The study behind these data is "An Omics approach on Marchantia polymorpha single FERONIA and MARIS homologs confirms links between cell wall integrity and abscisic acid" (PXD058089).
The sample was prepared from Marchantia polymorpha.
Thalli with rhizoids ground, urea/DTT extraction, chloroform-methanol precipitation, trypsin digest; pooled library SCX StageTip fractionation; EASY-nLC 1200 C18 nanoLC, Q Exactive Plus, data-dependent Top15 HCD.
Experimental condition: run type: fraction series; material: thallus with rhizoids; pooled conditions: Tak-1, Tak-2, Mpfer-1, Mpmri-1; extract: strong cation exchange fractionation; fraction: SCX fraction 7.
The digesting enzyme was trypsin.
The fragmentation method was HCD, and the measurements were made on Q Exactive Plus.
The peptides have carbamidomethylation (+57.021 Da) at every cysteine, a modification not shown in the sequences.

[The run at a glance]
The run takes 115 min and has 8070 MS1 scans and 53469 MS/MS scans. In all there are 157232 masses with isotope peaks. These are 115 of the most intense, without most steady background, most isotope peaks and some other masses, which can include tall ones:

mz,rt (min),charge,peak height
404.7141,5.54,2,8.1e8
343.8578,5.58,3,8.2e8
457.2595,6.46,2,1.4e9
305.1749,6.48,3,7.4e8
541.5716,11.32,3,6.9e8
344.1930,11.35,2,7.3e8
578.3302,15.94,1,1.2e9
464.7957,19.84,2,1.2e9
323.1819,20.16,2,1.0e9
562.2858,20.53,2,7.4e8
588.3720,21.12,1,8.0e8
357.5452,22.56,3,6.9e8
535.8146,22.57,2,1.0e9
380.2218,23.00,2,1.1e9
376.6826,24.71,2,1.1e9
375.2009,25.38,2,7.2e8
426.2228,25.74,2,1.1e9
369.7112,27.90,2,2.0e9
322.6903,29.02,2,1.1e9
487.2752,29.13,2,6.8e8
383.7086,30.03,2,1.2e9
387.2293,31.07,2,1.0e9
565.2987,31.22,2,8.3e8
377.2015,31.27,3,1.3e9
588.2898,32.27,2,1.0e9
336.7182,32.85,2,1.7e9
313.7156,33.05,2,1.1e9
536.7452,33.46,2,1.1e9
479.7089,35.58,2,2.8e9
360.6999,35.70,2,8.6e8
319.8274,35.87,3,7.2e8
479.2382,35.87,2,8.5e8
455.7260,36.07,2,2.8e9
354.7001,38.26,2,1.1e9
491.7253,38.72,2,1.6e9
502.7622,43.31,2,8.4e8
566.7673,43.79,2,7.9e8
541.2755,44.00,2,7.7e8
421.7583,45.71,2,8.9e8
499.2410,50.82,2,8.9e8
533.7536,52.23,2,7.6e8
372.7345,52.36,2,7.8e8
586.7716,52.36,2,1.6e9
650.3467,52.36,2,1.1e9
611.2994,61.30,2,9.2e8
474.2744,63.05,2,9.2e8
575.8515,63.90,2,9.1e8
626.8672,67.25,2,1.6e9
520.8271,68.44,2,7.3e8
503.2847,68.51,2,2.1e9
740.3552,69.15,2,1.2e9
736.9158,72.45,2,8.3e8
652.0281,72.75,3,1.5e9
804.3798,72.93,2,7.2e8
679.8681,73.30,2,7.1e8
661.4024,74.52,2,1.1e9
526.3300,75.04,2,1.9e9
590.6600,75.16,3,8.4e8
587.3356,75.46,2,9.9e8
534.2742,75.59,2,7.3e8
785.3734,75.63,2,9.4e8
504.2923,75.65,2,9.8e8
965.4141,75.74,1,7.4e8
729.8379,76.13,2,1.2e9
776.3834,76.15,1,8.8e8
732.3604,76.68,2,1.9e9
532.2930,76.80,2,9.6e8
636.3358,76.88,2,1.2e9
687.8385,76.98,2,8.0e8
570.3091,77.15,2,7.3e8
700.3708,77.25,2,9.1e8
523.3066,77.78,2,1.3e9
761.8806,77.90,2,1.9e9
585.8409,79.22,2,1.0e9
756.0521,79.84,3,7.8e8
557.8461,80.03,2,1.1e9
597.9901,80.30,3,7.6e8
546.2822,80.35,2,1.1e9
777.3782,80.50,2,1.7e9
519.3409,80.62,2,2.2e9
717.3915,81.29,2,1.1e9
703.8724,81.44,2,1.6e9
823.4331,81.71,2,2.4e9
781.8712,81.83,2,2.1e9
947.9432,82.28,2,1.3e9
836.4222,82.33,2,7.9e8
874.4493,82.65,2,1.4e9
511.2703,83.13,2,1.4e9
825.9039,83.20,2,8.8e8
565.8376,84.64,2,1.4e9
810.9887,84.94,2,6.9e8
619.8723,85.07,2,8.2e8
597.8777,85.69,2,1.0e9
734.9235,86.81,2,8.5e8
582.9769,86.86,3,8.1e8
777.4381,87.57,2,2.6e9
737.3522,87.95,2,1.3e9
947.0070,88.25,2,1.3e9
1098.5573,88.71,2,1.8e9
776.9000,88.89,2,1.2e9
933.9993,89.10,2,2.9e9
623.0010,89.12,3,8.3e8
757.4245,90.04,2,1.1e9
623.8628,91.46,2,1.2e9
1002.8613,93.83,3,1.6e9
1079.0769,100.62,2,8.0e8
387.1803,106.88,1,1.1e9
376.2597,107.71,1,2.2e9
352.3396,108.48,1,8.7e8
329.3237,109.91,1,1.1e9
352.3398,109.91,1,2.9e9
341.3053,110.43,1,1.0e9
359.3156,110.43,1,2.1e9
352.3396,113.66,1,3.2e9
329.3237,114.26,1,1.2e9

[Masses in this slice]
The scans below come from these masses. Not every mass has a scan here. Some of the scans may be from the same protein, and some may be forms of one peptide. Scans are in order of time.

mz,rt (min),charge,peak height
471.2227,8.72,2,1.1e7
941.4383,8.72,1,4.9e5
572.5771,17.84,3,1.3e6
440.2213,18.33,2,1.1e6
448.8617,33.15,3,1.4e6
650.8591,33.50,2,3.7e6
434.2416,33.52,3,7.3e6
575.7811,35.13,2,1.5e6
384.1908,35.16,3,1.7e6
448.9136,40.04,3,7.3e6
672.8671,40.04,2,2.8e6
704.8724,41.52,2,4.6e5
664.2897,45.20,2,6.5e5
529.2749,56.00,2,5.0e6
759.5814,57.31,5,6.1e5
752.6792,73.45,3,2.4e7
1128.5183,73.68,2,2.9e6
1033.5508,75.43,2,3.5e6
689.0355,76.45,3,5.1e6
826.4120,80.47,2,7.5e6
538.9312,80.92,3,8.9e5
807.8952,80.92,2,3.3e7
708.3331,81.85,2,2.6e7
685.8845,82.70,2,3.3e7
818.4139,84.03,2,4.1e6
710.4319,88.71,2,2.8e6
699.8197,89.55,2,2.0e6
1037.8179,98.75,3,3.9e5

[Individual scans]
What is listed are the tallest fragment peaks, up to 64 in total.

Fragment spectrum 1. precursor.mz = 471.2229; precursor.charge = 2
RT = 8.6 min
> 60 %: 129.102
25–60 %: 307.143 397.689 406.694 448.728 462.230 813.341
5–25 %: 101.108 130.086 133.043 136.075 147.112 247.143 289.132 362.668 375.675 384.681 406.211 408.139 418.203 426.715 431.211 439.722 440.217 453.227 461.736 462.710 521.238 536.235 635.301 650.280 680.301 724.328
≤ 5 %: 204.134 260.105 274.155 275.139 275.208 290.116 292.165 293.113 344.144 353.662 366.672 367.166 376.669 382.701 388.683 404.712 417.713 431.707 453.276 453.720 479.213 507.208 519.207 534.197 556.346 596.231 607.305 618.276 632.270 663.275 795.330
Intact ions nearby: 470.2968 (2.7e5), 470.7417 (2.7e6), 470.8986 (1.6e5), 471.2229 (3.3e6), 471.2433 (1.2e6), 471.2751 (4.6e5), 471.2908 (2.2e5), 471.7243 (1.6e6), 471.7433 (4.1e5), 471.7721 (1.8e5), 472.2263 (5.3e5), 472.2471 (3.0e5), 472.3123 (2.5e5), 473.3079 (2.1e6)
Matched peaks:
y1 147.11
y2 307.14
y3 406.21
y4 521.24
y5 650.28
y6 813.34
b2 292.17
b4 536.24
b5 635.30
b6 795.33
y1-H2O 129.10
y1-NH3 130.09
y2-H2O 289.13
y2-NH3 290.12
y5-H2O 632.27
b2-H2O 274.16
b2-NH3 275.14
b4-NH3 519.21
b4-NH3(2+) 260.11
b5-NH3 618.28
a1 101.11
a5 607.31
precursor-NH3(2+) 462.71
internal EDV 344.14
internal YED 408.14
internal YEDV 507.21
imm. C(cam) 133.04
imm. Y 136.08
Putative IDs: {"KYEDVCK": "99%"}
Source protein: Extradiol ring-cleavage dioxygenase class III enzyme subunit B domain-containing protein (AXG93_4273s1240, A0A176VEQ1)

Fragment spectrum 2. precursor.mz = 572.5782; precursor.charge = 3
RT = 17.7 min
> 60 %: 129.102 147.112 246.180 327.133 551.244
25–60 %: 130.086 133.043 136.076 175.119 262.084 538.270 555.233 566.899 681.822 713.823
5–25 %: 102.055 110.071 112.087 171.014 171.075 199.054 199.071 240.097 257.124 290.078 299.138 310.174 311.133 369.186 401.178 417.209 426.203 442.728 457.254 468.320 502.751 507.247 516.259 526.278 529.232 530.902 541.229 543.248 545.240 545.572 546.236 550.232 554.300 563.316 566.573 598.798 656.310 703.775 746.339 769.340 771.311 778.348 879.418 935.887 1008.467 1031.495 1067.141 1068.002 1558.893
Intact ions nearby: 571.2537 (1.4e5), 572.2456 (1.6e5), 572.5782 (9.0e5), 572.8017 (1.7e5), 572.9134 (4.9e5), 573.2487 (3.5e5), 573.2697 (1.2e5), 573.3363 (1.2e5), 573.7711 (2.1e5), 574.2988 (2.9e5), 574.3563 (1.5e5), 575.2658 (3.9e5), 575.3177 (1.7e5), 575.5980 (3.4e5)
Matched peaks:
y1 147.11
y2 310.17
y9(2+) 598.80
y10(2+) 656.31
y11(2+) 713.82
y12(2+) 778.35
b2 290.08
b11(2+) 703.78
y1-H2O 129.10
y1-NH3 130.09
y4-NH3 541.23
y11-CH4SO(2+) 681.82
y12-H2O(2+) 769.34
a1 133.04
a2 262.08
precursor-CH4SO(3+) 551.24
precursor-H2O(3+) 566.57
precursor-NH3(3+) 566.90
imm. E 102.06
imm. R-NH3 112.09
imm. Y 136.08
Putative IDs: {"CEDDKCPRPM(+15.99)TYK": "99%"}
Source protein: protein-synthesizing GTPase (AXG93_891s1120, A0A176VKA8)

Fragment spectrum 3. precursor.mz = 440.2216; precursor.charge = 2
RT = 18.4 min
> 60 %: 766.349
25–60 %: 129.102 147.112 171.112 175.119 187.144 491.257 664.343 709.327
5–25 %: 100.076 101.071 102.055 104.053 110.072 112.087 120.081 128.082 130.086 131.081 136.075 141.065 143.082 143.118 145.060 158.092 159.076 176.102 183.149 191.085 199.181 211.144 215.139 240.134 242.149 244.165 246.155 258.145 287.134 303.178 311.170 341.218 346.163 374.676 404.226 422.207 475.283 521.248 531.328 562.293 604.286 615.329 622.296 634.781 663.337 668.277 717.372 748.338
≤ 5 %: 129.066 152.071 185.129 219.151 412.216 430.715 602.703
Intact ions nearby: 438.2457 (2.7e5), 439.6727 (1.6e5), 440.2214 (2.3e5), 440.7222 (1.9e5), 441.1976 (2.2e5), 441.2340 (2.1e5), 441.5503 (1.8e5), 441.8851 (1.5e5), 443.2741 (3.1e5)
Matched peaks:
y1 175.12
y2 246.16
y3 303.18
y4 404.23
y5 491.26
y6 622.30
y7 709.33
y8 766.35
b2 171.11
b3 258.15
y1-NH3 158.09
y6-H2O 604.29
y7-H2O(2+) 346.16
y8-H2O 748.34
y8-H2O(2+) 374.68
b3-H2O 240.13
a2 143.12
internal GA-CO 101.07
internal GA 129.07
internal TG-CO 131.08
internal TG-H2O 141.07
internal GS 145.06
internal TG 159.08
imm. M 104.05
imm. R-NH3 112.09
Putative IDs: {"IGSMSTGAR": "99%"}
Source protein: protein-synthesizing GTPase (AXG93_891s1120, A0A176VKA8)

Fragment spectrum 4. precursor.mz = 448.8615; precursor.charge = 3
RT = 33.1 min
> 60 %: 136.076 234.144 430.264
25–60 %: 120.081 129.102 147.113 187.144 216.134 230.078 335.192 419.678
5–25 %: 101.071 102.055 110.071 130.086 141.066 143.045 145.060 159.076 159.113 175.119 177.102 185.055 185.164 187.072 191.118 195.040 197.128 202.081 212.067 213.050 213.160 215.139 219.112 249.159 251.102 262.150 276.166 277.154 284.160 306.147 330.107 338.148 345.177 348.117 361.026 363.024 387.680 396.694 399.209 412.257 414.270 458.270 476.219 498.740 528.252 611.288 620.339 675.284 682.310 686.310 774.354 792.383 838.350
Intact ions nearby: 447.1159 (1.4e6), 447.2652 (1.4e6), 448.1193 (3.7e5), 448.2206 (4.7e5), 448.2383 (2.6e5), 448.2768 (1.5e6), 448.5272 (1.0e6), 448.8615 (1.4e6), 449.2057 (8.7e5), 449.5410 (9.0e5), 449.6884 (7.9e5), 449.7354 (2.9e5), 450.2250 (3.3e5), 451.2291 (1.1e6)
Matched peaks:
y1 175.12
y2 262.15
y3 399.21
y4 528.25
y5 675.28
y5(2+) 338.15
y6 838.35
y6(2+) 419.68
y7(2+) 476.22
b2 230.08
y5-CH4SO 611.29
y5-CH4SO(2+) 306.15
y6-CH4SO 774.35
y6-CH4SO(2+) 387.68
b2-H2O 212.07
b2-NH3 213.05
a2 202.08
imm. E 102.06
imm. H 110.07
imm. Y 136.08
Putative IDs: {"DNYLYM(+15.99)EHSR picked at isotope +1": "99%"}
Source protein: DUF7792 domain-containing protein (AXG93_812s1000, A0A176VZH1)

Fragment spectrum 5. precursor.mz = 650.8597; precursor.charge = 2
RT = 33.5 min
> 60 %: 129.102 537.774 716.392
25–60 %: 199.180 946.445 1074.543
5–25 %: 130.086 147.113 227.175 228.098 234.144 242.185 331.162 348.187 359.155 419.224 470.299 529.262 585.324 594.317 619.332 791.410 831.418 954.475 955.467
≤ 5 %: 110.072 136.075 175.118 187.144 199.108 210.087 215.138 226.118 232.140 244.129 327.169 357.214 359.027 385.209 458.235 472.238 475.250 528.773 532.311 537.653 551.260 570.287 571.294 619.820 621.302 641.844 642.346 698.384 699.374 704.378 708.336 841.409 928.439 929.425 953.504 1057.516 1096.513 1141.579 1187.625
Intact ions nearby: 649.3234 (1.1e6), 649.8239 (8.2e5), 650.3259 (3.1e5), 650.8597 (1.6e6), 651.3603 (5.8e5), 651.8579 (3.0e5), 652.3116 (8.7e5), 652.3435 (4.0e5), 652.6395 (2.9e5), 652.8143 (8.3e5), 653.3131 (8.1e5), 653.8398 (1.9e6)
Matched peaks:
y1 147.11
y2 234.14
y3 348.19
y4 419.22
y5 532.31
y7 716.39
y8 831.42
y9 946.45
y10 1074.54
y10(2+) 537.77
y11 1187.63
y11(2+) 594.32
b2 227.18
b4 470.30
b5 585.32
b7(2+) 385.21
y1-H2O 129.10
y1-NH3 130.09
y3-NH3 331.16
y7-H2O 698.38
y9-H2O 928.44
y9-NH3 929.43
y10-NH3 1057.52
y10-H2O(2+) 528.77
y10-NH3(2+) 529.26
a2 199.18
precursor-NH3(2+) 642.35
internal LK 242.19
internal KD 244.13
internal LKD 357.21
internal KDD 359.16
internal LKDD 472.24
internal PSLANS 570.29
Putative IDs: {"LLKDDPSLANSK": "99%"}
Source protein: non-specific serine/threonine protein kinase (AXG93_2752s1760, A0A176VUW8)

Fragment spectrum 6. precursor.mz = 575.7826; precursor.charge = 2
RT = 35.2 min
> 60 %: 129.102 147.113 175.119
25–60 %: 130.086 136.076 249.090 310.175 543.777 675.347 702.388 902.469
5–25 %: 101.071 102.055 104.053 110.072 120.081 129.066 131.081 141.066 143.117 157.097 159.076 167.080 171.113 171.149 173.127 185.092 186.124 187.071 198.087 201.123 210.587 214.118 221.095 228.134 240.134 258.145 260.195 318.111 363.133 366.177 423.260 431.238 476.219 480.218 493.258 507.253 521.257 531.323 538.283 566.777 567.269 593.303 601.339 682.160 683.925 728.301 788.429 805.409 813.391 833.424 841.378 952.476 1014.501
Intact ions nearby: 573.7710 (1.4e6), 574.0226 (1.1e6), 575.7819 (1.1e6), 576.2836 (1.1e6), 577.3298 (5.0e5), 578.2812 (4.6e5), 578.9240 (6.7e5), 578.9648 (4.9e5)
Matched peaks:
y1 147.11
y2 310.18
y3 423.26
y4 538.28
y5 675.35
y6 788.43
y7 902.47
b2 249.09
b3 363.13
b4 476.22
b6 728.30
b7 841.38
y1-H2O 129.10
y1-NH3 130.09
y4-NH3 521.26
y8-H2O(2+) 493.26
b2-CH4SO 185.09
a2 221.10
a7 813.39
precursor-H2O(2+) 566.78
precursor-NH3(2+) 567.27
internal NL 228.13
internal LHD 366.18
internal NLHD 480.22
imm. M 104.05
imm. H 110.07
imm. Y 136.08
Putative IDs: {"M(+15.99)TNLHDIYK": "99%"}
Source protein: non-specific serine/threonine protein kinase (AXG93_2752s1760, A0A176VUW8)

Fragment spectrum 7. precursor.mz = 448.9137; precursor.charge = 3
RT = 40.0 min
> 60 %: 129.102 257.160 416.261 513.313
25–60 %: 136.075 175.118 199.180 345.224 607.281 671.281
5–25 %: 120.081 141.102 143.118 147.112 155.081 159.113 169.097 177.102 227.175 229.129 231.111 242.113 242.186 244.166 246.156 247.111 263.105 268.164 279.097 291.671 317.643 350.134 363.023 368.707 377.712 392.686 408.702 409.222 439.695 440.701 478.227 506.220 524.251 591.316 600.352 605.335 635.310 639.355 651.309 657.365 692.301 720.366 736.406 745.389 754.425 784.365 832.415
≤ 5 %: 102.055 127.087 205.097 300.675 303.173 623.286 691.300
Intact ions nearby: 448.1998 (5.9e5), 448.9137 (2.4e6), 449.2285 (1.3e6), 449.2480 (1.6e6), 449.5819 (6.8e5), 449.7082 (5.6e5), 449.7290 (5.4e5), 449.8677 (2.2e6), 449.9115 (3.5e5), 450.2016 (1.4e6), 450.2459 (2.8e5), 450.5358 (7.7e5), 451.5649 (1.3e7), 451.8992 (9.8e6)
Matched peaks:
y1 175.12
y2 246.16
y3 345.22
y4 416.26
y5 513.31
y5(2+) 257.16
y6 600.35
y6(2+) 300.68
y7 657.37
y8 754.43
y8(2+) 377.71
b2 242.19
b5 591.32
b7 745.39
b8 832.42
y2-NH3 229.13
y6-H2O(2+) 291.67
y7-H2O 639.36
y8-H2O 736.41
y8-H2O(2+) 368.71
internal PG-CO 127.09
internal AP-CO 141.10
internal PG 155.08
internal AP 169.10
internal PGS 242.11
internal PAV 268.16
internal YD 279.10
internal YDA 350.13
internal KYDA 478.23
imm. Y 136.08
Putative IDs: {"IKYDAPGSPAVAR": "99%"}
Source protein: Extradiol ring-cleavage dioxygenase class III enzyme subunit B domain-containing protein (AXG93_4273s1240, A0A176VEQ1)

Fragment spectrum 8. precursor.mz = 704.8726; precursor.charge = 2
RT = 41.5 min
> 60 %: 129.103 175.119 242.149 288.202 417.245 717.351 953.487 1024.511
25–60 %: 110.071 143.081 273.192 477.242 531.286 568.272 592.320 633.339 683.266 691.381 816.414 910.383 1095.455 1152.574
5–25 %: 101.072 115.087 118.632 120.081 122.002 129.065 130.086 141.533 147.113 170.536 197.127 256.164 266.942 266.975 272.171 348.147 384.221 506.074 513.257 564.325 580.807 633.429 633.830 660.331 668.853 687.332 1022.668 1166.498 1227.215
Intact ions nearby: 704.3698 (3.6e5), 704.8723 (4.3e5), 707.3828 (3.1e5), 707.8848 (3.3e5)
Matched peaks:
y1 175.12
y2 288.20
y3 417.25
y4 531.29
y6 717.35
y7 816.41
y8 953.49
y8(2+) 477.24
y9 1024.51
y10 1152.57
y11(2+) 633.34
y12(2+) 668.85
b2 143.08
b3 256.16
b4 384.22
b6 592.32
b7 691.38
y10-NH3(2+) 568.27
y12-NH3(2+) 660.33
a2 115.09
a6 564.33
internal LQ 242.15
imm. Q 101.07
imm. H 110.07
Putative IDs: {"AALQAHVADNELR picked at isotope +1": "99%"}
Source protein: BZIP domain-containing protein (AXG93_2253s1030, A0A176VTK1)

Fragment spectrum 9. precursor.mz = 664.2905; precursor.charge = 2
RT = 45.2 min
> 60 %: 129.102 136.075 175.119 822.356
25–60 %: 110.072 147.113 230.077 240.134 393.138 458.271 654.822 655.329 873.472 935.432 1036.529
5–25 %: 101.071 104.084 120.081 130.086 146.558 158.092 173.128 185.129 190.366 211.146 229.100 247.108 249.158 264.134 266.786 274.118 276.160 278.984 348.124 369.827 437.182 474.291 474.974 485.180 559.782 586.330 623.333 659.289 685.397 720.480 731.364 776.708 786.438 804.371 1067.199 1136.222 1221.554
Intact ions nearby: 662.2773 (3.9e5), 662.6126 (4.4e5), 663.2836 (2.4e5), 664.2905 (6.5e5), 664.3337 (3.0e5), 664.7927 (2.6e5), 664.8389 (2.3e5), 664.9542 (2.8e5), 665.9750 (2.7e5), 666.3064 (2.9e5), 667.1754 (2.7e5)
Matched peaks:
y1 175.12
y5 659.29
y6 822.36
y7 935.43
b2 230.08
b3 393.14
y1-NH3 158.09
internal MEHS 485.18
imm. H 110.07
imm. Y 136.08
Putative IDs: {"DNYLYMEHSR": "98%"}
Source protein: DUF7792 domain-containing protein (AXG93_812s1000, A0A176VZH1)

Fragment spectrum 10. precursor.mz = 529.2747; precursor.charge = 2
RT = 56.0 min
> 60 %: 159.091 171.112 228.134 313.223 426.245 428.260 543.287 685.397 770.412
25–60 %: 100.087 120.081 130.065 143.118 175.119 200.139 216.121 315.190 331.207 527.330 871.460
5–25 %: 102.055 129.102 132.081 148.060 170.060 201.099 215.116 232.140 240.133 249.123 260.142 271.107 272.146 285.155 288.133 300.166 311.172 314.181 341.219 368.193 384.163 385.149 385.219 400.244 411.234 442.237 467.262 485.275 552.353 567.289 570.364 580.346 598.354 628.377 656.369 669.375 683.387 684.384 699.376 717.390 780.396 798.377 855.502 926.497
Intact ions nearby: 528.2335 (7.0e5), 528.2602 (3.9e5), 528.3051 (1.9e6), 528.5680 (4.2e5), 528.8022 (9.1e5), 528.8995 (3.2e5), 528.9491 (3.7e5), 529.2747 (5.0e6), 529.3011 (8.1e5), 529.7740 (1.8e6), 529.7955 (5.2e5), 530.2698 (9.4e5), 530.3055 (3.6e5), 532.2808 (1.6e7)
Matched peaks:
y1 175.12
y3 331.21
y5 543.29
y5(2+) 272.15
y6 656.37
y7 770.41
y8 871.46
b2 288.13
y3-NH3 314.18
b3-H2O 384.16
b3-NH3 385.15
imm. W 159.09
Putative IDs: {"WTNLPDGVR": "99%"}
Source protein: DUF7792 domain-containing protein (AXG93_812s1000, A0A176VZH1)

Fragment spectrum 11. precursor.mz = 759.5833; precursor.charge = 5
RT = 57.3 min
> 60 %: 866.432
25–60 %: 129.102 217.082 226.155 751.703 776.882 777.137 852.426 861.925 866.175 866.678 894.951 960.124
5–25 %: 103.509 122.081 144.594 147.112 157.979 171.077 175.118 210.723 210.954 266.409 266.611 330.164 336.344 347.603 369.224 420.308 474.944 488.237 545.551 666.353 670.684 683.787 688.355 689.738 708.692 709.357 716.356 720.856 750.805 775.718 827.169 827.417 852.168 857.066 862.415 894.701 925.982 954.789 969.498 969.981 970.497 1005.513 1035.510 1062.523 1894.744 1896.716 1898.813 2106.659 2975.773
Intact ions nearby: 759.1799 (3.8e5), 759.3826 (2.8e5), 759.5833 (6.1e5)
Matched peaks:
y1 175.12
y3 369.22
y6 666.35
y17(2+) 925.98
y18(2+) 969.50
y20(2+) 1062.52
y20(3+) 708.69
y21(3+) 751.70
y27(3+) 960.12
b2 217.08
b3 330.16
b5 488.24
b7 688.36
Putative IDs: {"TDIGTSLPKPVDQDAEDASSDTEKRPVGSKPAEPPR picked at isotope +3": "90%"}
Source protein: DUF7792 domain-containing protein (AXG93_812s1000, A0A176VZH1)

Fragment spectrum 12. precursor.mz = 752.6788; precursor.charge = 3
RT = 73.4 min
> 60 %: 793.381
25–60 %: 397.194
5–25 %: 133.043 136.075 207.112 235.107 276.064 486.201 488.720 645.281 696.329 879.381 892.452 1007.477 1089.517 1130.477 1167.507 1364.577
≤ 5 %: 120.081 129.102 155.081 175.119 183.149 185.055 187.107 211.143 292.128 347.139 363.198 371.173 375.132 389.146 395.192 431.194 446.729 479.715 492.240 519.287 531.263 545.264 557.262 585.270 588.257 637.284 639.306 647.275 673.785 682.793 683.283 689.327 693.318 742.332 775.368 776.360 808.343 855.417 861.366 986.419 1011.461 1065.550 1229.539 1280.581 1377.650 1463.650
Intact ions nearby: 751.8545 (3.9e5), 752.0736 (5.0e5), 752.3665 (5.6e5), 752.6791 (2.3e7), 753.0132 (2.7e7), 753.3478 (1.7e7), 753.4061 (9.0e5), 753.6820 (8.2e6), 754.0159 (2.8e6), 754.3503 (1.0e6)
Matched peaks:
y1 175.12
y3 363.20
y4 492.24
y5 639.31
y6 696.33
y7 793.38
y7(2+) 397.19
y8 892.45
y8(2+) 446.73
y9 1007.48
y10 1167.51
y11 1280.58
y12 1377.65
y12(2+) 689.33
y19(2+) 1011.46
b2 235.11
b3 292.13
b7 693.32
b8 808.34
b9 879.38
b10(2+) 488.72
b11 1089.52
b11(2+) 545.26
b13 1364.58
b13(2+) 682.79
b14 1463.65
y7-H2O 775.37
y7-NH3 776.36
b9-H2O 861.37
b9-H2O(2+) 431.19
b10-H2O(2+) 479.72
b13-H2O(2+) 673.79
a2 207.11
internal PG 155.08
internal PL-CO 183.15
internal PL 211.14
internal CD 276.06
internal PLC 371.17
internal CDV 375.13
internal LCD 389.15
internal PLCD 486.20
internal PLCDV 585.27
imm. F 120.08
imm. C(cam) 133.04
imm. Y 136.08
Putative IDs: {"AYGSGKEDAPLCDVPGFESTR": "99%"}
Source protein: protein-synthesizing GTPase (AXG93_891s1120, A0A176VKA8)

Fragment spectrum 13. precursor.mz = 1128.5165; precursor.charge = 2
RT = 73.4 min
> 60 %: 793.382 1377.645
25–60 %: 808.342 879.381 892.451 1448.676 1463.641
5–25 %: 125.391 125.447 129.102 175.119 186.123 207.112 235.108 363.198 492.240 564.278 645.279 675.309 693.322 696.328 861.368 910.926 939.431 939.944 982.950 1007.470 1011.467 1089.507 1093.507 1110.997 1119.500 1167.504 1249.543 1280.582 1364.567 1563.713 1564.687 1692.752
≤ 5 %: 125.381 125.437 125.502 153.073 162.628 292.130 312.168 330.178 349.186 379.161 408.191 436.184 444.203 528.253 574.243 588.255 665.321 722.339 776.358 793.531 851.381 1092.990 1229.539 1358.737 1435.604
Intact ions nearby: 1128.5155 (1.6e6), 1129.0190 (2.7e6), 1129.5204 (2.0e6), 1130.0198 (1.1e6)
The same neutral mass as scan 12, at another charge and at about the same time. Shared peaks include scan 12's y6, y7, y8, y9, y10, y11, y12 and y19(2+).
Matched peaks:
y1 175.12
y3 363.20
y4 492.24
y6 696.33
y7 793.38
y8 892.45
y9 1007.47
y10 1167.50
y11 1280.58
y12 1377.65
y13 1448.68
y14 1563.71
y15 1692.75
y16(2+) 910.93
y17(2+) 939.43
y18(2+) 982.95
y19(2+) 1011.47
y20(2+) 1092.99
b2 235.11
b3 292.13
b4 379.16
b5 436.18
b6 564.28
b7 693.32
b8 808.34
b9 879.38
b11 1089.51
b12 1249.54
b13 1364.57
b14 1463.64
y7-NH3 776.36
b7-H2O 675.31
b9-H2O 861.37
a2 207.11
a7 665.32
a9 851.38
precursor-H2O(2+) 1119.50
internal GK 186.12
internal GSGK 330.18
Putative IDs: {"AYGSGKEDAPLCDVPGFESTR": "99%"}
Source protein: protein-synthesizing GTPase (AXG93_891s1120, A0A176VKA8)

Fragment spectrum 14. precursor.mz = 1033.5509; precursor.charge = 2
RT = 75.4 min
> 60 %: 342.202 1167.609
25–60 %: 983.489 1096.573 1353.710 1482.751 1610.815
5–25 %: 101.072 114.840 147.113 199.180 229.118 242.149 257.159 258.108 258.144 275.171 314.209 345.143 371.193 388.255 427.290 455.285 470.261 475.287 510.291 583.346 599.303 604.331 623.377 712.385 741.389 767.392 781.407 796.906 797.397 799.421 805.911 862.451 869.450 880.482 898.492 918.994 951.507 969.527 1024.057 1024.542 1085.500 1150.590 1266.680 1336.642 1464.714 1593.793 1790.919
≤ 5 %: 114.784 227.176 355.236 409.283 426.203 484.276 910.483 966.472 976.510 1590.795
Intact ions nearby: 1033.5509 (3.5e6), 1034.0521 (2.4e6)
Matched peaks:
y1 147.11
y2 275.17
y3 388.26
y4 475.29
y5 604.33
y6 741.39
y7 869.45
y8 983.49
y9 1096.57
y10 1167.61
y11 1266.68
y12 1353.71
y13 1482.75
y14 1610.82
y14(2+) 805.91
y15(2+) 862.45
y16(2+) 918.99
y17(2+) 976.51
b2 229.12
b3 342.20
b4 455.29
b5 583.35
b6 712.39
b7 799.42
b8 898.49
b9 969.53
b16 1790.92
y2-H2O 257.16
y2-NH3 258.14
y8-NH3 966.47
y10-NH3 1150.59
y14-NH3 1593.79
y14-H2O(2+) 796.91
y14-NH3(2+) 797.40
y16-NH3(2+) 910.48
b7-H2O 781.41
b8-H2O 880.48
b9-H2O 951.51
a3 314.21
a4 427.29
precursor-NH3(2+) 1024.54
internal LI-CO 199.18
internal LI 227.18
internal IQ 242.15
internal QE 258.11
internal QES 345.14
internal LIQ 355.24
internal IQE 371.19
internal DLIQ 470.26
internal LIQE 484.28
imm. Q 101.07
Putative IDs: {"IDLIQESVAINQHESIQK picked at isotope +1": "99%"}
Source protein: protein-synthesizing GTPase (AXG93_891s1120, A0A176VKA8)

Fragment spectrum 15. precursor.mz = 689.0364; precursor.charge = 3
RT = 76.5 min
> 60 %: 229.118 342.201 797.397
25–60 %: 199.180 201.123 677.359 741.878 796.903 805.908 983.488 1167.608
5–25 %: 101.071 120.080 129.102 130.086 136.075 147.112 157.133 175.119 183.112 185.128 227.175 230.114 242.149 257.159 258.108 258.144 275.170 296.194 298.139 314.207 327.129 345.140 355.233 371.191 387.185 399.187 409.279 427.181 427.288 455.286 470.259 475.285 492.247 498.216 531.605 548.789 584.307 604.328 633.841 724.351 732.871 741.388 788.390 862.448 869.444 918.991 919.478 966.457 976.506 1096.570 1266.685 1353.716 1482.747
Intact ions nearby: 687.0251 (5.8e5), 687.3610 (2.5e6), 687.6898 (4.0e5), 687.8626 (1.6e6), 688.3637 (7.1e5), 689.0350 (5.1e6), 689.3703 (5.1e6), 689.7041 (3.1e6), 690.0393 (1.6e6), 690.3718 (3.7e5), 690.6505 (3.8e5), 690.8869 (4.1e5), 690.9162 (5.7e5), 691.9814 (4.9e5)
Matched peaks:
y1 147.11
y2 275.17
y4 475.29
y5 604.33
y6 741.39
y7 869.44
y8 983.49
y8(2+) 492.25
y9 1096.57
y9(2+) 548.79
y10 1167.61
y10(2+) 584.31
y11 1266.69
y11(2+) 633.84
y12 1353.72
y12(2+) 677.36
y13 1482.75
y13(2+) 741.88
y14(2+) 805.91
y15(2+) 862.45
y16(2+) 918.99
y17(2+) 976.51
b2 229.12
b3 342.20
b4 455.29
y1-H2O 129.10
y1-NH3 130.09
y2-H2O 257.16
y2-NH3 258.14
y8-NH3 966.46
y13-H2O(2+) 732.87
y14-H2O(2+) 796.90
y14-NH3(2+) 797.40
a2 201.12
a3 314.21
a4 427.29
internal AI-CO 157.13
internal AI 185.13
internal LI-CO 199.18
internal LI 227.18
internal QE-CO 230.11
internal IQ 242.15
internal QE 258.11
internal QES-H2O 327.13
internal QES 345.14
internal LIQ 355.23
internal IQE 371.19
internal ESVA 387.19
internal DLIQ 470.26
imm. Q 101.07
Putative IDs: {"IDLIQESVAINQHESIQK": "99%"}
Source protein: protein-synthesizing GTPase (AXG93_891s1120, A0A176VKA8)

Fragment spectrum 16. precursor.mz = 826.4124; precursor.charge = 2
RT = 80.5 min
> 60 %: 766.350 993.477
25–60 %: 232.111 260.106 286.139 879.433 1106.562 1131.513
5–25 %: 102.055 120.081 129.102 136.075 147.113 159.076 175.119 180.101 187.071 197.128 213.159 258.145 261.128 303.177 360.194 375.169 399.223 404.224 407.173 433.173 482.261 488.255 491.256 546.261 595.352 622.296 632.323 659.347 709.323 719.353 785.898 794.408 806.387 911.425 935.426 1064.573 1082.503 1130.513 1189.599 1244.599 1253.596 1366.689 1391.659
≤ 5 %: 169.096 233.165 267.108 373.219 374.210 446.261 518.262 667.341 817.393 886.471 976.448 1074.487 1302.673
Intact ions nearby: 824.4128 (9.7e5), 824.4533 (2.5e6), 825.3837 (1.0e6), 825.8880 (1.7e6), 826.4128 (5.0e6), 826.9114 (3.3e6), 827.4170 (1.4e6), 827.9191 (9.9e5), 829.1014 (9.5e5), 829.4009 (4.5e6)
Compared with scan 3, this peptide measures about 772.38 Da heavier. The peaks in common include scan 3's y1, y3, y4, y5, y6, y7 and y8.
Matched peaks:
y1 175.12
y3 303.18
y4 404.22
y5 491.26
y6 622.30
y7 709.32
y8 766.35
y9 879.43
y10 993.48
y11 1106.56
y12 1253.60
y13 1366.69
b2 187.07
b3 286.14
b4 399.22
b5 546.26
b6 659.35
b8 886.47
y8-NH3(2+) 375.17
y10-NH3 976.45
y12-CH4SO 1189.60
y13-CH4SO 1302.67
b5-CH4SO 482.26
a2 159.08
a3 258.15
a5 518.26
precursor-CH4SO(2+) 794.41
internal VL 213.16
internal LM(+15.99) 261.13
internal VLM(+15.99) 360.19
internal LM(+15.99)L 374.21
internal LM(+15.99)LN 488.26
imm. E 102.06
Putative IDs: {"GEVLM(+15.99)LNIGSMSTGAR": "99%"}
Source protein: protein-synthesizing GTPase (AXG93_891s1120, A0A176VKA8)

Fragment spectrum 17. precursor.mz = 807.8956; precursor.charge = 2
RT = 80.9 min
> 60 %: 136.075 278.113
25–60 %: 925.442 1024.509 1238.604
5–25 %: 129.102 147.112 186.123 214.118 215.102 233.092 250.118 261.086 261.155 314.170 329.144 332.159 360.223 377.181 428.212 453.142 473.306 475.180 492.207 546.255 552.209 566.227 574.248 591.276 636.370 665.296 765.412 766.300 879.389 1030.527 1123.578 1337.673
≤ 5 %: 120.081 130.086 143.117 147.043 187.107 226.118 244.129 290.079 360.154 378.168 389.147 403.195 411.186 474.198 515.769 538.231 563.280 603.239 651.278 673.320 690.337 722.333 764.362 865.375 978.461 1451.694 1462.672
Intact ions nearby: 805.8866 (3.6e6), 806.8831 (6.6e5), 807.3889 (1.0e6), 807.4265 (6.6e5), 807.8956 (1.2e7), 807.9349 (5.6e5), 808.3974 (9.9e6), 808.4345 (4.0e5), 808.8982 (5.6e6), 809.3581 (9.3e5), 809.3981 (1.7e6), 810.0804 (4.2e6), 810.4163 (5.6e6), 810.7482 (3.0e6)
Matched peaks:
y1 147.11
y2 261.16
y3 360.22
y4 473.31
y5 636.37
y6 765.41
y7 925.44
y8 1024.51
y9 1123.58
y10 1238.60
y11 1337.67
b2 278.11
b3 377.18
b4 492.21
b5 591.28
b6 690.34
y1-H2O 129.10
y1-NH3 130.09
y2-NH3 244.13
b2-NH3 261.09
b3-NH3 360.15
b4-H2O 474.20
b4-NH3 475.18
b5-NH3 574.25
b6-NH3 673.32
a2 250.12
a5 563.28
internal NV-CO 186.12
internal VD-CO 187.11
internal NV 214.12
internal VD 215.10
internal CE 290.08
internal VDV 314.17
internal NVD 329.14
internal VCE 389.15
internal NVDV 428.21
internal CEY 453.14
internal VCEY 552.21
internal CEYI 566.23
imm. Y 136.08
Putative IDs: {"YNVDVVCEYIVNK": "99%"}
Source protein: protein-synthesizing GTPase (AXG93_891s1120, A0A176VKA8)

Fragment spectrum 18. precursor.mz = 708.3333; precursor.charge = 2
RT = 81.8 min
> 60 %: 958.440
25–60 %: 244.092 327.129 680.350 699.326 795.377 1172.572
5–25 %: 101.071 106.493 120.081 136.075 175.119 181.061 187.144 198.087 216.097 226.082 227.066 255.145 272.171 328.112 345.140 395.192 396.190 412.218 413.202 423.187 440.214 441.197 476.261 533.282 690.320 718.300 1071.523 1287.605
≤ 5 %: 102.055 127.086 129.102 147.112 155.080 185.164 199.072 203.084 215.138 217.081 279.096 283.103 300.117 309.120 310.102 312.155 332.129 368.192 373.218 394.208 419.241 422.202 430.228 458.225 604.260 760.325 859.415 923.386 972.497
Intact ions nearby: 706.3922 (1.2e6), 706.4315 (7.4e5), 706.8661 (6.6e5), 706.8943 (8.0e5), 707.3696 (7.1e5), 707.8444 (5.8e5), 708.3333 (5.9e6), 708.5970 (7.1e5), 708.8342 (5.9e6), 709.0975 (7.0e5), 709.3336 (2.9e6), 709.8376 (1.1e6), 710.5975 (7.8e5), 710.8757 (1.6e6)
Matched peaks:
y1 175.12
y2 272.17
y3 419.24
y4 476.26
y5 533.28
y6 680.35
y7 795.38
y8 958.44
y9 1071.52
y10 1172.57
y11 1287.61
b2 244.09
b3 345.14
b4 458.23
y2-NH3 255.15
b2-H2O 226.08
b2-NH3 227.07
b3-H2O 327.13
b3-NH3 328.11
b4-H2O 440.21
b4-NH3 441.20
b5-NH3 604.26
b6-H2O 718.30
a1 101.07
a2 216.10
a4 430.23
precursor-H2O(2+) 699.33
internal TI-CO 187.14
internal DT-H2O 199.07
internal TI 215.14
internal DT 217.08
internal YD 279.10
imm. F 120.08
imm. Y 136.08
Putative IDs: {"QDTIYDFGGFPR": "99%"}
Source protein: Extradiol ring-cleavage dioxygenase class III enzyme subunit B domain-containing protein (AXG93_4273s1240, A0A176VEQ1)

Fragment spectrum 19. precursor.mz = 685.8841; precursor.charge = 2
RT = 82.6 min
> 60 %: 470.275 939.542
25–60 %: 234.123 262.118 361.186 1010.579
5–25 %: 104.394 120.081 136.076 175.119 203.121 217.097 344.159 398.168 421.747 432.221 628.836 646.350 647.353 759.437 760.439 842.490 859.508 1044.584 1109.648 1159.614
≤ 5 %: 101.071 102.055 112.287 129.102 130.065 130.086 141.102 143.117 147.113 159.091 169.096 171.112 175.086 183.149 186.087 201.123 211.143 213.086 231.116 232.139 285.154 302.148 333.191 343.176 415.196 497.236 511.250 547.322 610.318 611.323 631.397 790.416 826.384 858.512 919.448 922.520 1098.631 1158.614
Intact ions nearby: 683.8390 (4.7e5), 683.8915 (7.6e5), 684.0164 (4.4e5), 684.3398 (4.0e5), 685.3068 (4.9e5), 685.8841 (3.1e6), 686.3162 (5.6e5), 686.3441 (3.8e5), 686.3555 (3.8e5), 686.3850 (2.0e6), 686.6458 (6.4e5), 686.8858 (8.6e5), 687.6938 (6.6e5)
Matched peaks:
y1 175.12
y5 631.40
y7 842.49
y7(2+) 421.75
y8 939.54
y8(2+) 470.28
y9 1010.58
y10 1109.65
b2 262.12
b3 361.19
b4 432.22
y8-NH3 922.52
b3-H2O 343.18
b3-NH3 344.16
b4-NH3 415.20
a2 234.12
a3 333.19
internal AP-CO 141.10
internal VA-CO 143.12
internal AP 169.10
internal VA 171.11
imm. F 120.08
Putative IDs: {"NFVAPPNMIVIR": "99%"}
Source protein: protein-synthesizing GTPase (AXG93_891s1120, A0A176VKA8)

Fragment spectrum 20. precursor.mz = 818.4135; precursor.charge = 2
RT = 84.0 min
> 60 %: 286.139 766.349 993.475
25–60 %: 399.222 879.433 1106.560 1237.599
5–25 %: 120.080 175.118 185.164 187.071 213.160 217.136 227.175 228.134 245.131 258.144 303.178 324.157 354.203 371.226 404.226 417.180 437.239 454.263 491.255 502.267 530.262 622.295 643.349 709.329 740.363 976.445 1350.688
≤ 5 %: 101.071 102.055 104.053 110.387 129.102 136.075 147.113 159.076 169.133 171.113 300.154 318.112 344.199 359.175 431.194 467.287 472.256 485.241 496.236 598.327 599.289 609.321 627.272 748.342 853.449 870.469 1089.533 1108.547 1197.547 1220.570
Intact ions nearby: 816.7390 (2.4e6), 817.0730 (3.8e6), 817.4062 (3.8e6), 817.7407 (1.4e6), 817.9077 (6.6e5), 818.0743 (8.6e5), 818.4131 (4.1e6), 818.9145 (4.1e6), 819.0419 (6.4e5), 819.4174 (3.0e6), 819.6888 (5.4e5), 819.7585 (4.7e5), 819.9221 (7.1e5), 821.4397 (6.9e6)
Relative to scan 16, this peptide measures about 16.00 Da lighter. Shared peaks include scan 16's y4, y5, y6, y7, y8, y9, y10 and y11. Shifted by that mass: that scan's b5 to 530.26, b6 to 643.35, b8 to 870.47, y12 to 1237.60, y13 to 1350.69.
Matched peaks:
y1 175.12
y3 303.18
y4 404.23
y5 491.26
y6 622.30
y7 709.33
y8 766.35
y9 879.43
y10 993.48
y11 1106.56
y12 1237.60
y13 1350.69
b2 187.07
b3 286.14
b4 399.22
b5 530.26
b6 643.35
b8 870.47
y8-H2O 748.34
y10-NH3 976.45
y11-NH3 1089.53
y12-NH3 1220.57
b7-NH3 740.36
b8-NH3 853.45
a2 159.08
a3 258.14
a4 371.23
a5 502.27
internal IG 171.11
internal VL-CO 185.16
internal VL 213.16
internal LM-CO 217.14
internal LN 228.13
internal LM 245.13
internal VLM 344.20
internal MLN 359.18
internal LMLN 472.26
imm. E 102.06
imm. M 104.05
Putative IDs: {"GEVLMLNIGSMSTGAR": "99%"}
Source protein: protein-synthesizing GTPase (AXG93_891s1120, A0A176VKA8)

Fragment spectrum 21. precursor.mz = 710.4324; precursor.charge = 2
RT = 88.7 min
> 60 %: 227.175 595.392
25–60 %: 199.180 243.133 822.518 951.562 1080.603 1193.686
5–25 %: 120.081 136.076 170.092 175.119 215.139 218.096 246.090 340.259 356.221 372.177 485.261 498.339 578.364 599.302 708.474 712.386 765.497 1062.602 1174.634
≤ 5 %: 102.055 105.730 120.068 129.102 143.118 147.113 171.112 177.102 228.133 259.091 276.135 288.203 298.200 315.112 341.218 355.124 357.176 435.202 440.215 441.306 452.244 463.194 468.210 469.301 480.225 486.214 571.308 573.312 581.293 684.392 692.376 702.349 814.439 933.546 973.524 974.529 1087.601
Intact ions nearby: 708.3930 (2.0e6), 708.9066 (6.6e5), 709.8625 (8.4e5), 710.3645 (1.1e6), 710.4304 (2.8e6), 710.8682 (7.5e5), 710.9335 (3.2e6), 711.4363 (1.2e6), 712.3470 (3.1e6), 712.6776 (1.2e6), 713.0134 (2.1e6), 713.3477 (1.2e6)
Matched peaks:
y1 175.12
y2 288.20
y4 498.34
y5 595.39
y6 708.47
y7 765.50
y8 822.52
y9 951.56
y10 1080.60
y11 1193.69
b2 227.18
b3 340.26
b4 469.30
b7 712.39
y5-NH3 578.36
y9-H2O 933.55
y10-H2O 1062.60
a2 199.18
a4 441.31
a7 684.39
internal GL-CO 143.12
internal GL 171.11
internal IE-CO 215.14
internal GGL 228.13
internal IE 243.13
internal EE 259.09
internal EGGL 357.18
internal IEE 372.18
internal IIEE 485.26
imm. E 102.06
Putative IDs: {"LIIEEGGLPPLLR": "99%"}
Source protein: DUF7792 domain-containing protein (AXG93_812s1000, A0A176VZH1)

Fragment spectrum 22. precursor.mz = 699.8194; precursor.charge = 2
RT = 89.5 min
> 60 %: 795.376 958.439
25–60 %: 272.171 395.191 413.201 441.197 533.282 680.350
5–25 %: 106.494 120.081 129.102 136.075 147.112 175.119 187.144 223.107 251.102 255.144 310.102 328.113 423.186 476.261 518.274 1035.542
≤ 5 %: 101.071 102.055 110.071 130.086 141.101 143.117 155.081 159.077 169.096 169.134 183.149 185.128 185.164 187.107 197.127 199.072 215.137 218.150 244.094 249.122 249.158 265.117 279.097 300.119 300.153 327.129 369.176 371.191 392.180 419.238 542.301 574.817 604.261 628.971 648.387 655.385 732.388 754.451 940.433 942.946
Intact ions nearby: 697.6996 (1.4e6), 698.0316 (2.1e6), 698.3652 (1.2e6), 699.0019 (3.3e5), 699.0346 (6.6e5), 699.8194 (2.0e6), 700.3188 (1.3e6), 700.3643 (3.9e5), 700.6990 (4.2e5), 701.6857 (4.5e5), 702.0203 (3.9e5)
Against scan 18, the neutral mass is about 17.03 Da lighter. The peaks in common include that scan's y1, y2, y3, y4, y5, y6, y7 and y8. Moved by the same mass: that scan's b3 to 328.11, b4 to 441.20.
Matched peaks:
y1 175.12
y2 272.17
y3 419.24
y4 476.26
y5 533.28
y6 680.35
y7 795.38
y8 958.44
b3 328.11
b4 441.20
b5 604.26
y2-NH3 255.14
y8-H2O 940.43
b3-H2O 310.10
b4-H2O 423.19
a2 199.07
a3 300.12
a4 413.20
internal TI-CO 187.14
internal TI-H2O 197.13
internal TI 215.14
internal YD-CO 251.10
internal YD 279.10
internal IYD 392.18
imm. Q 101.07
imm. F 120.08
imm. Y 136.08
Putative IDs: {"(-17.03)-QDTIYDFGGFPR": "99%"}
Source protein: Extradiol ring-cleavage dioxygenase class III enzyme subunit B domain-containing protein (AXG93_4273s1240, A0A176VEQ1)

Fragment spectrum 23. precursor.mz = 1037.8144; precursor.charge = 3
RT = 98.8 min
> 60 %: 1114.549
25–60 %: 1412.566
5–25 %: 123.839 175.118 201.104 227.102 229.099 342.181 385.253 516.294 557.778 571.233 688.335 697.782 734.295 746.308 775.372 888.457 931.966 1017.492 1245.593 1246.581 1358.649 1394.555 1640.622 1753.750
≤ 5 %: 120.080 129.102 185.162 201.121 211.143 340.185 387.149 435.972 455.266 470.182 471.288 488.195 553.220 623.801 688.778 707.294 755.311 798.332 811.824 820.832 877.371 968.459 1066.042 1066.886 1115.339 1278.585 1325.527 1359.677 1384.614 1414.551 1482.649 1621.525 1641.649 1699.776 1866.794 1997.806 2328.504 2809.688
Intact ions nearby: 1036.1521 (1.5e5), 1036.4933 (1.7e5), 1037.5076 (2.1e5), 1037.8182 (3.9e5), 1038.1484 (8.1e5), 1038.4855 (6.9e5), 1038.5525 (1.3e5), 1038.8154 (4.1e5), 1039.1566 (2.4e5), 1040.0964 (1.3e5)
Matched peaks:
y1 175.12
y3 385.25
y4 516.29
y6 688.34
y7 775.37
y8 888.46
y9 1017.49
y10 1114.55
y10(2+) 557.78
y11 1245.59
y12 1358.65
b4 387.15
b5 488.20
b12 1325.53
b13 1412.57
b14(2+) 755.31
b15(2+) 820.83
b16 1753.75
b16(2+) 877.37
b5-H2O 470.18
b6-H2O 571.23
b7-H2O 734.30
b13-H2O 1394.56
b13-H2O(2+) 697.78
b14-H2O(2+) 746.31
b15-H2O(2+) 811.82
internal PM-CO 201.10
internal IS 201.12
internal PL 211.14
internal PE 227.10
internal PM 229.10
internal PEI 340.19
internal PML 342.18
internal PMLL 455.27
imm. F 120.08
Putative IDs: {"(+42.01)-ATDGTTYFMSHASPMLLMPEISGDMPLR": "99%"}
Source protein: Extradiol ring-cleavage dioxygenase class III enzyme subunit B domain-containing protein (AXG93_4273s1240, A0A176VEQ1)

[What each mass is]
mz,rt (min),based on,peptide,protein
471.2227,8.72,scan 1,KYEDVCK,Extradiol ring-cleavage dioxygenase class III enzyme subunit B domain-containing protein (A0A176VEQ1)
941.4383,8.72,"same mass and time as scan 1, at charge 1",KYEDVCK,Extradiol ring-cleavage dioxygenase class III enzyme subunit B domain-containing protein (A0A176VEQ1)
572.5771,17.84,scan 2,CEDDKCPRPM(+15.99)TYK,protein-synthesizing GTPase (A0A176VKA8)
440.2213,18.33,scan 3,IGSMSTGAR,protein-synthesizing GTPase (A0A176VKA8)
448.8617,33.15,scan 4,DNYLYM(+15.99)EHSR picked at isotope +1,DUF7792 domain-containing protein (A0A176VZH1)
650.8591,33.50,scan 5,LLKDDPSLANSK,non-specific serine/threonine protein kinase (A0A176VUW8)
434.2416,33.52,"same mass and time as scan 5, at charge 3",LLKDDPSLANSK,non-specific serine/threonine protein kinase (A0A176VUW8)
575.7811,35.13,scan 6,M(+15.99)TNLHDIYK,non-specific serine/threonine protein kinase (A0A176VUW8)
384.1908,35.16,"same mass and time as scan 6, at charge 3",M(+15.99)TNLHDIYK,non-specific serine/threonine protein kinase (A0A176VUW8)
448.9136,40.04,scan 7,IKYDAPGSPAVAR,Extradiol ring-cleavage dioxygenase class III enzyme subunit B domain-containing protein (A0A176VEQ1)
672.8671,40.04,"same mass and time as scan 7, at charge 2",IKYDAPGSPAVAR,Extradiol ring-cleavage dioxygenase class III enzyme subunit B domain-containing protein (A0A176VEQ1)
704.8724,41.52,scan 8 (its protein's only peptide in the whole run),AALQAHVADNELR picked at isotope +1,BZIP domain-containing protein (A0A176VTK1) (rests on one peptide)
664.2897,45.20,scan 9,DNYLYMEHSR,DUF7792 domain-containing protein (A0A176VZH1)
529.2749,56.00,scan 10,WTNLPDGVR,DUF7792 domain-containing protein (A0A176VZH1)
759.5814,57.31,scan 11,TDIGTSLPKPVDQDAEDASSDTEKRPVGSKPAEPPR picked at isotope +3,DUF7792 domain-containing protein (A0A176VZH1)
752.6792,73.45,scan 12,AYGSGKEDAPLCDVPGFESTR,protein-synthesizing GTPase (A0A176VKA8)
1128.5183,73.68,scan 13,AYGSGKEDAPLCDVPGFESTR,protein-synthesizing GTPase (A0A176VKA8)
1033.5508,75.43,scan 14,IDLIQESVAINQHESIQK picked at isotope +1,protein-synthesizing GTPase (A0A176VKA8)
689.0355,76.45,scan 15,IDLIQESVAINQHESIQK,protein-synthesizing GTPase (A0A176VKA8)
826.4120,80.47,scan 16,GEVLM(+15.99)LNIGSMSTGAR,protein-synthesizing GTPase (A0A176VKA8)
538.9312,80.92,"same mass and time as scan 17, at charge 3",YNVDVVCEYIVNK,protein-synthesizing GTPase (A0A176VKA8)
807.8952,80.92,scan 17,YNVDVVCEYIVNK,protein-synthesizing GTPase (A0A176VKA8)
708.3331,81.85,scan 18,QDTIYDFGGFPR,Extradiol ring-cleavage dioxygenase class III enzyme subunit B domain-containing protein (A0A176VEQ1)
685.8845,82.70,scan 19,NFVAPPNMIVIR,protein-synthesizing GTPase (A0A176VKA8)
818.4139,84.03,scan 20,GEVLMLNIGSMSTGAR,protein-synthesizing GTPase (A0A176VKA8)
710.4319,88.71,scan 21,LIIEEGGLPPLLR,DUF7792 domain-containing protein (A0A176VZH1)
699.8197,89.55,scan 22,(-17.03)-QDTIYDFGGFPR,Extradiol ring-cleavage dioxygenase class III enzyme subunit B domain-containing protein (A0A176VEQ1)
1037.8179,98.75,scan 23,(+42.01)-ATDGTTYFMSHASPMLLMPEISGDMPLR,Extradiol ring-cleavage dioxygenase class III enzyme subunit B domain-containing protein (A0A176VEQ1)

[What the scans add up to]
- Scans 1, 7, 18, 22 and 23: 4 peptides of Extradiol ring-cleavage dioxygenase class III enzyme subunit B domain-containing protein (AXG93_4273s1240, A0A176VEQ1). These scans cover residues 2-29, 65-76, 81-93 and 205-211 of its 271 residues.
- Scans 2, 3, 12, 13, 14, 15, 16, 17, 19 and 20: 7 peptides of protein-synthesizing GTPase (AXG93_891s1120, A0A176VKA8). These scans cover residues 82-115, 184-201, 222-234, 241-252 and 393-408 of its 474 residues.
- Scans 4, 9, 10, 11 and 21: 4 peptides of DUF7792 domain-containing protein (AXG93_812s1000, A0A176VZH1). These scans cover residues 210-222, 337-372, 597-606 and 663-671 of its 699 residues.
- Scans 5 and 6: 2 peptides of non-specific serine/threonine protein kinase (AXG93_2752s1760, A0A176VUW8). These scans cover residues 69-80 and 323-331 of its 498 residues.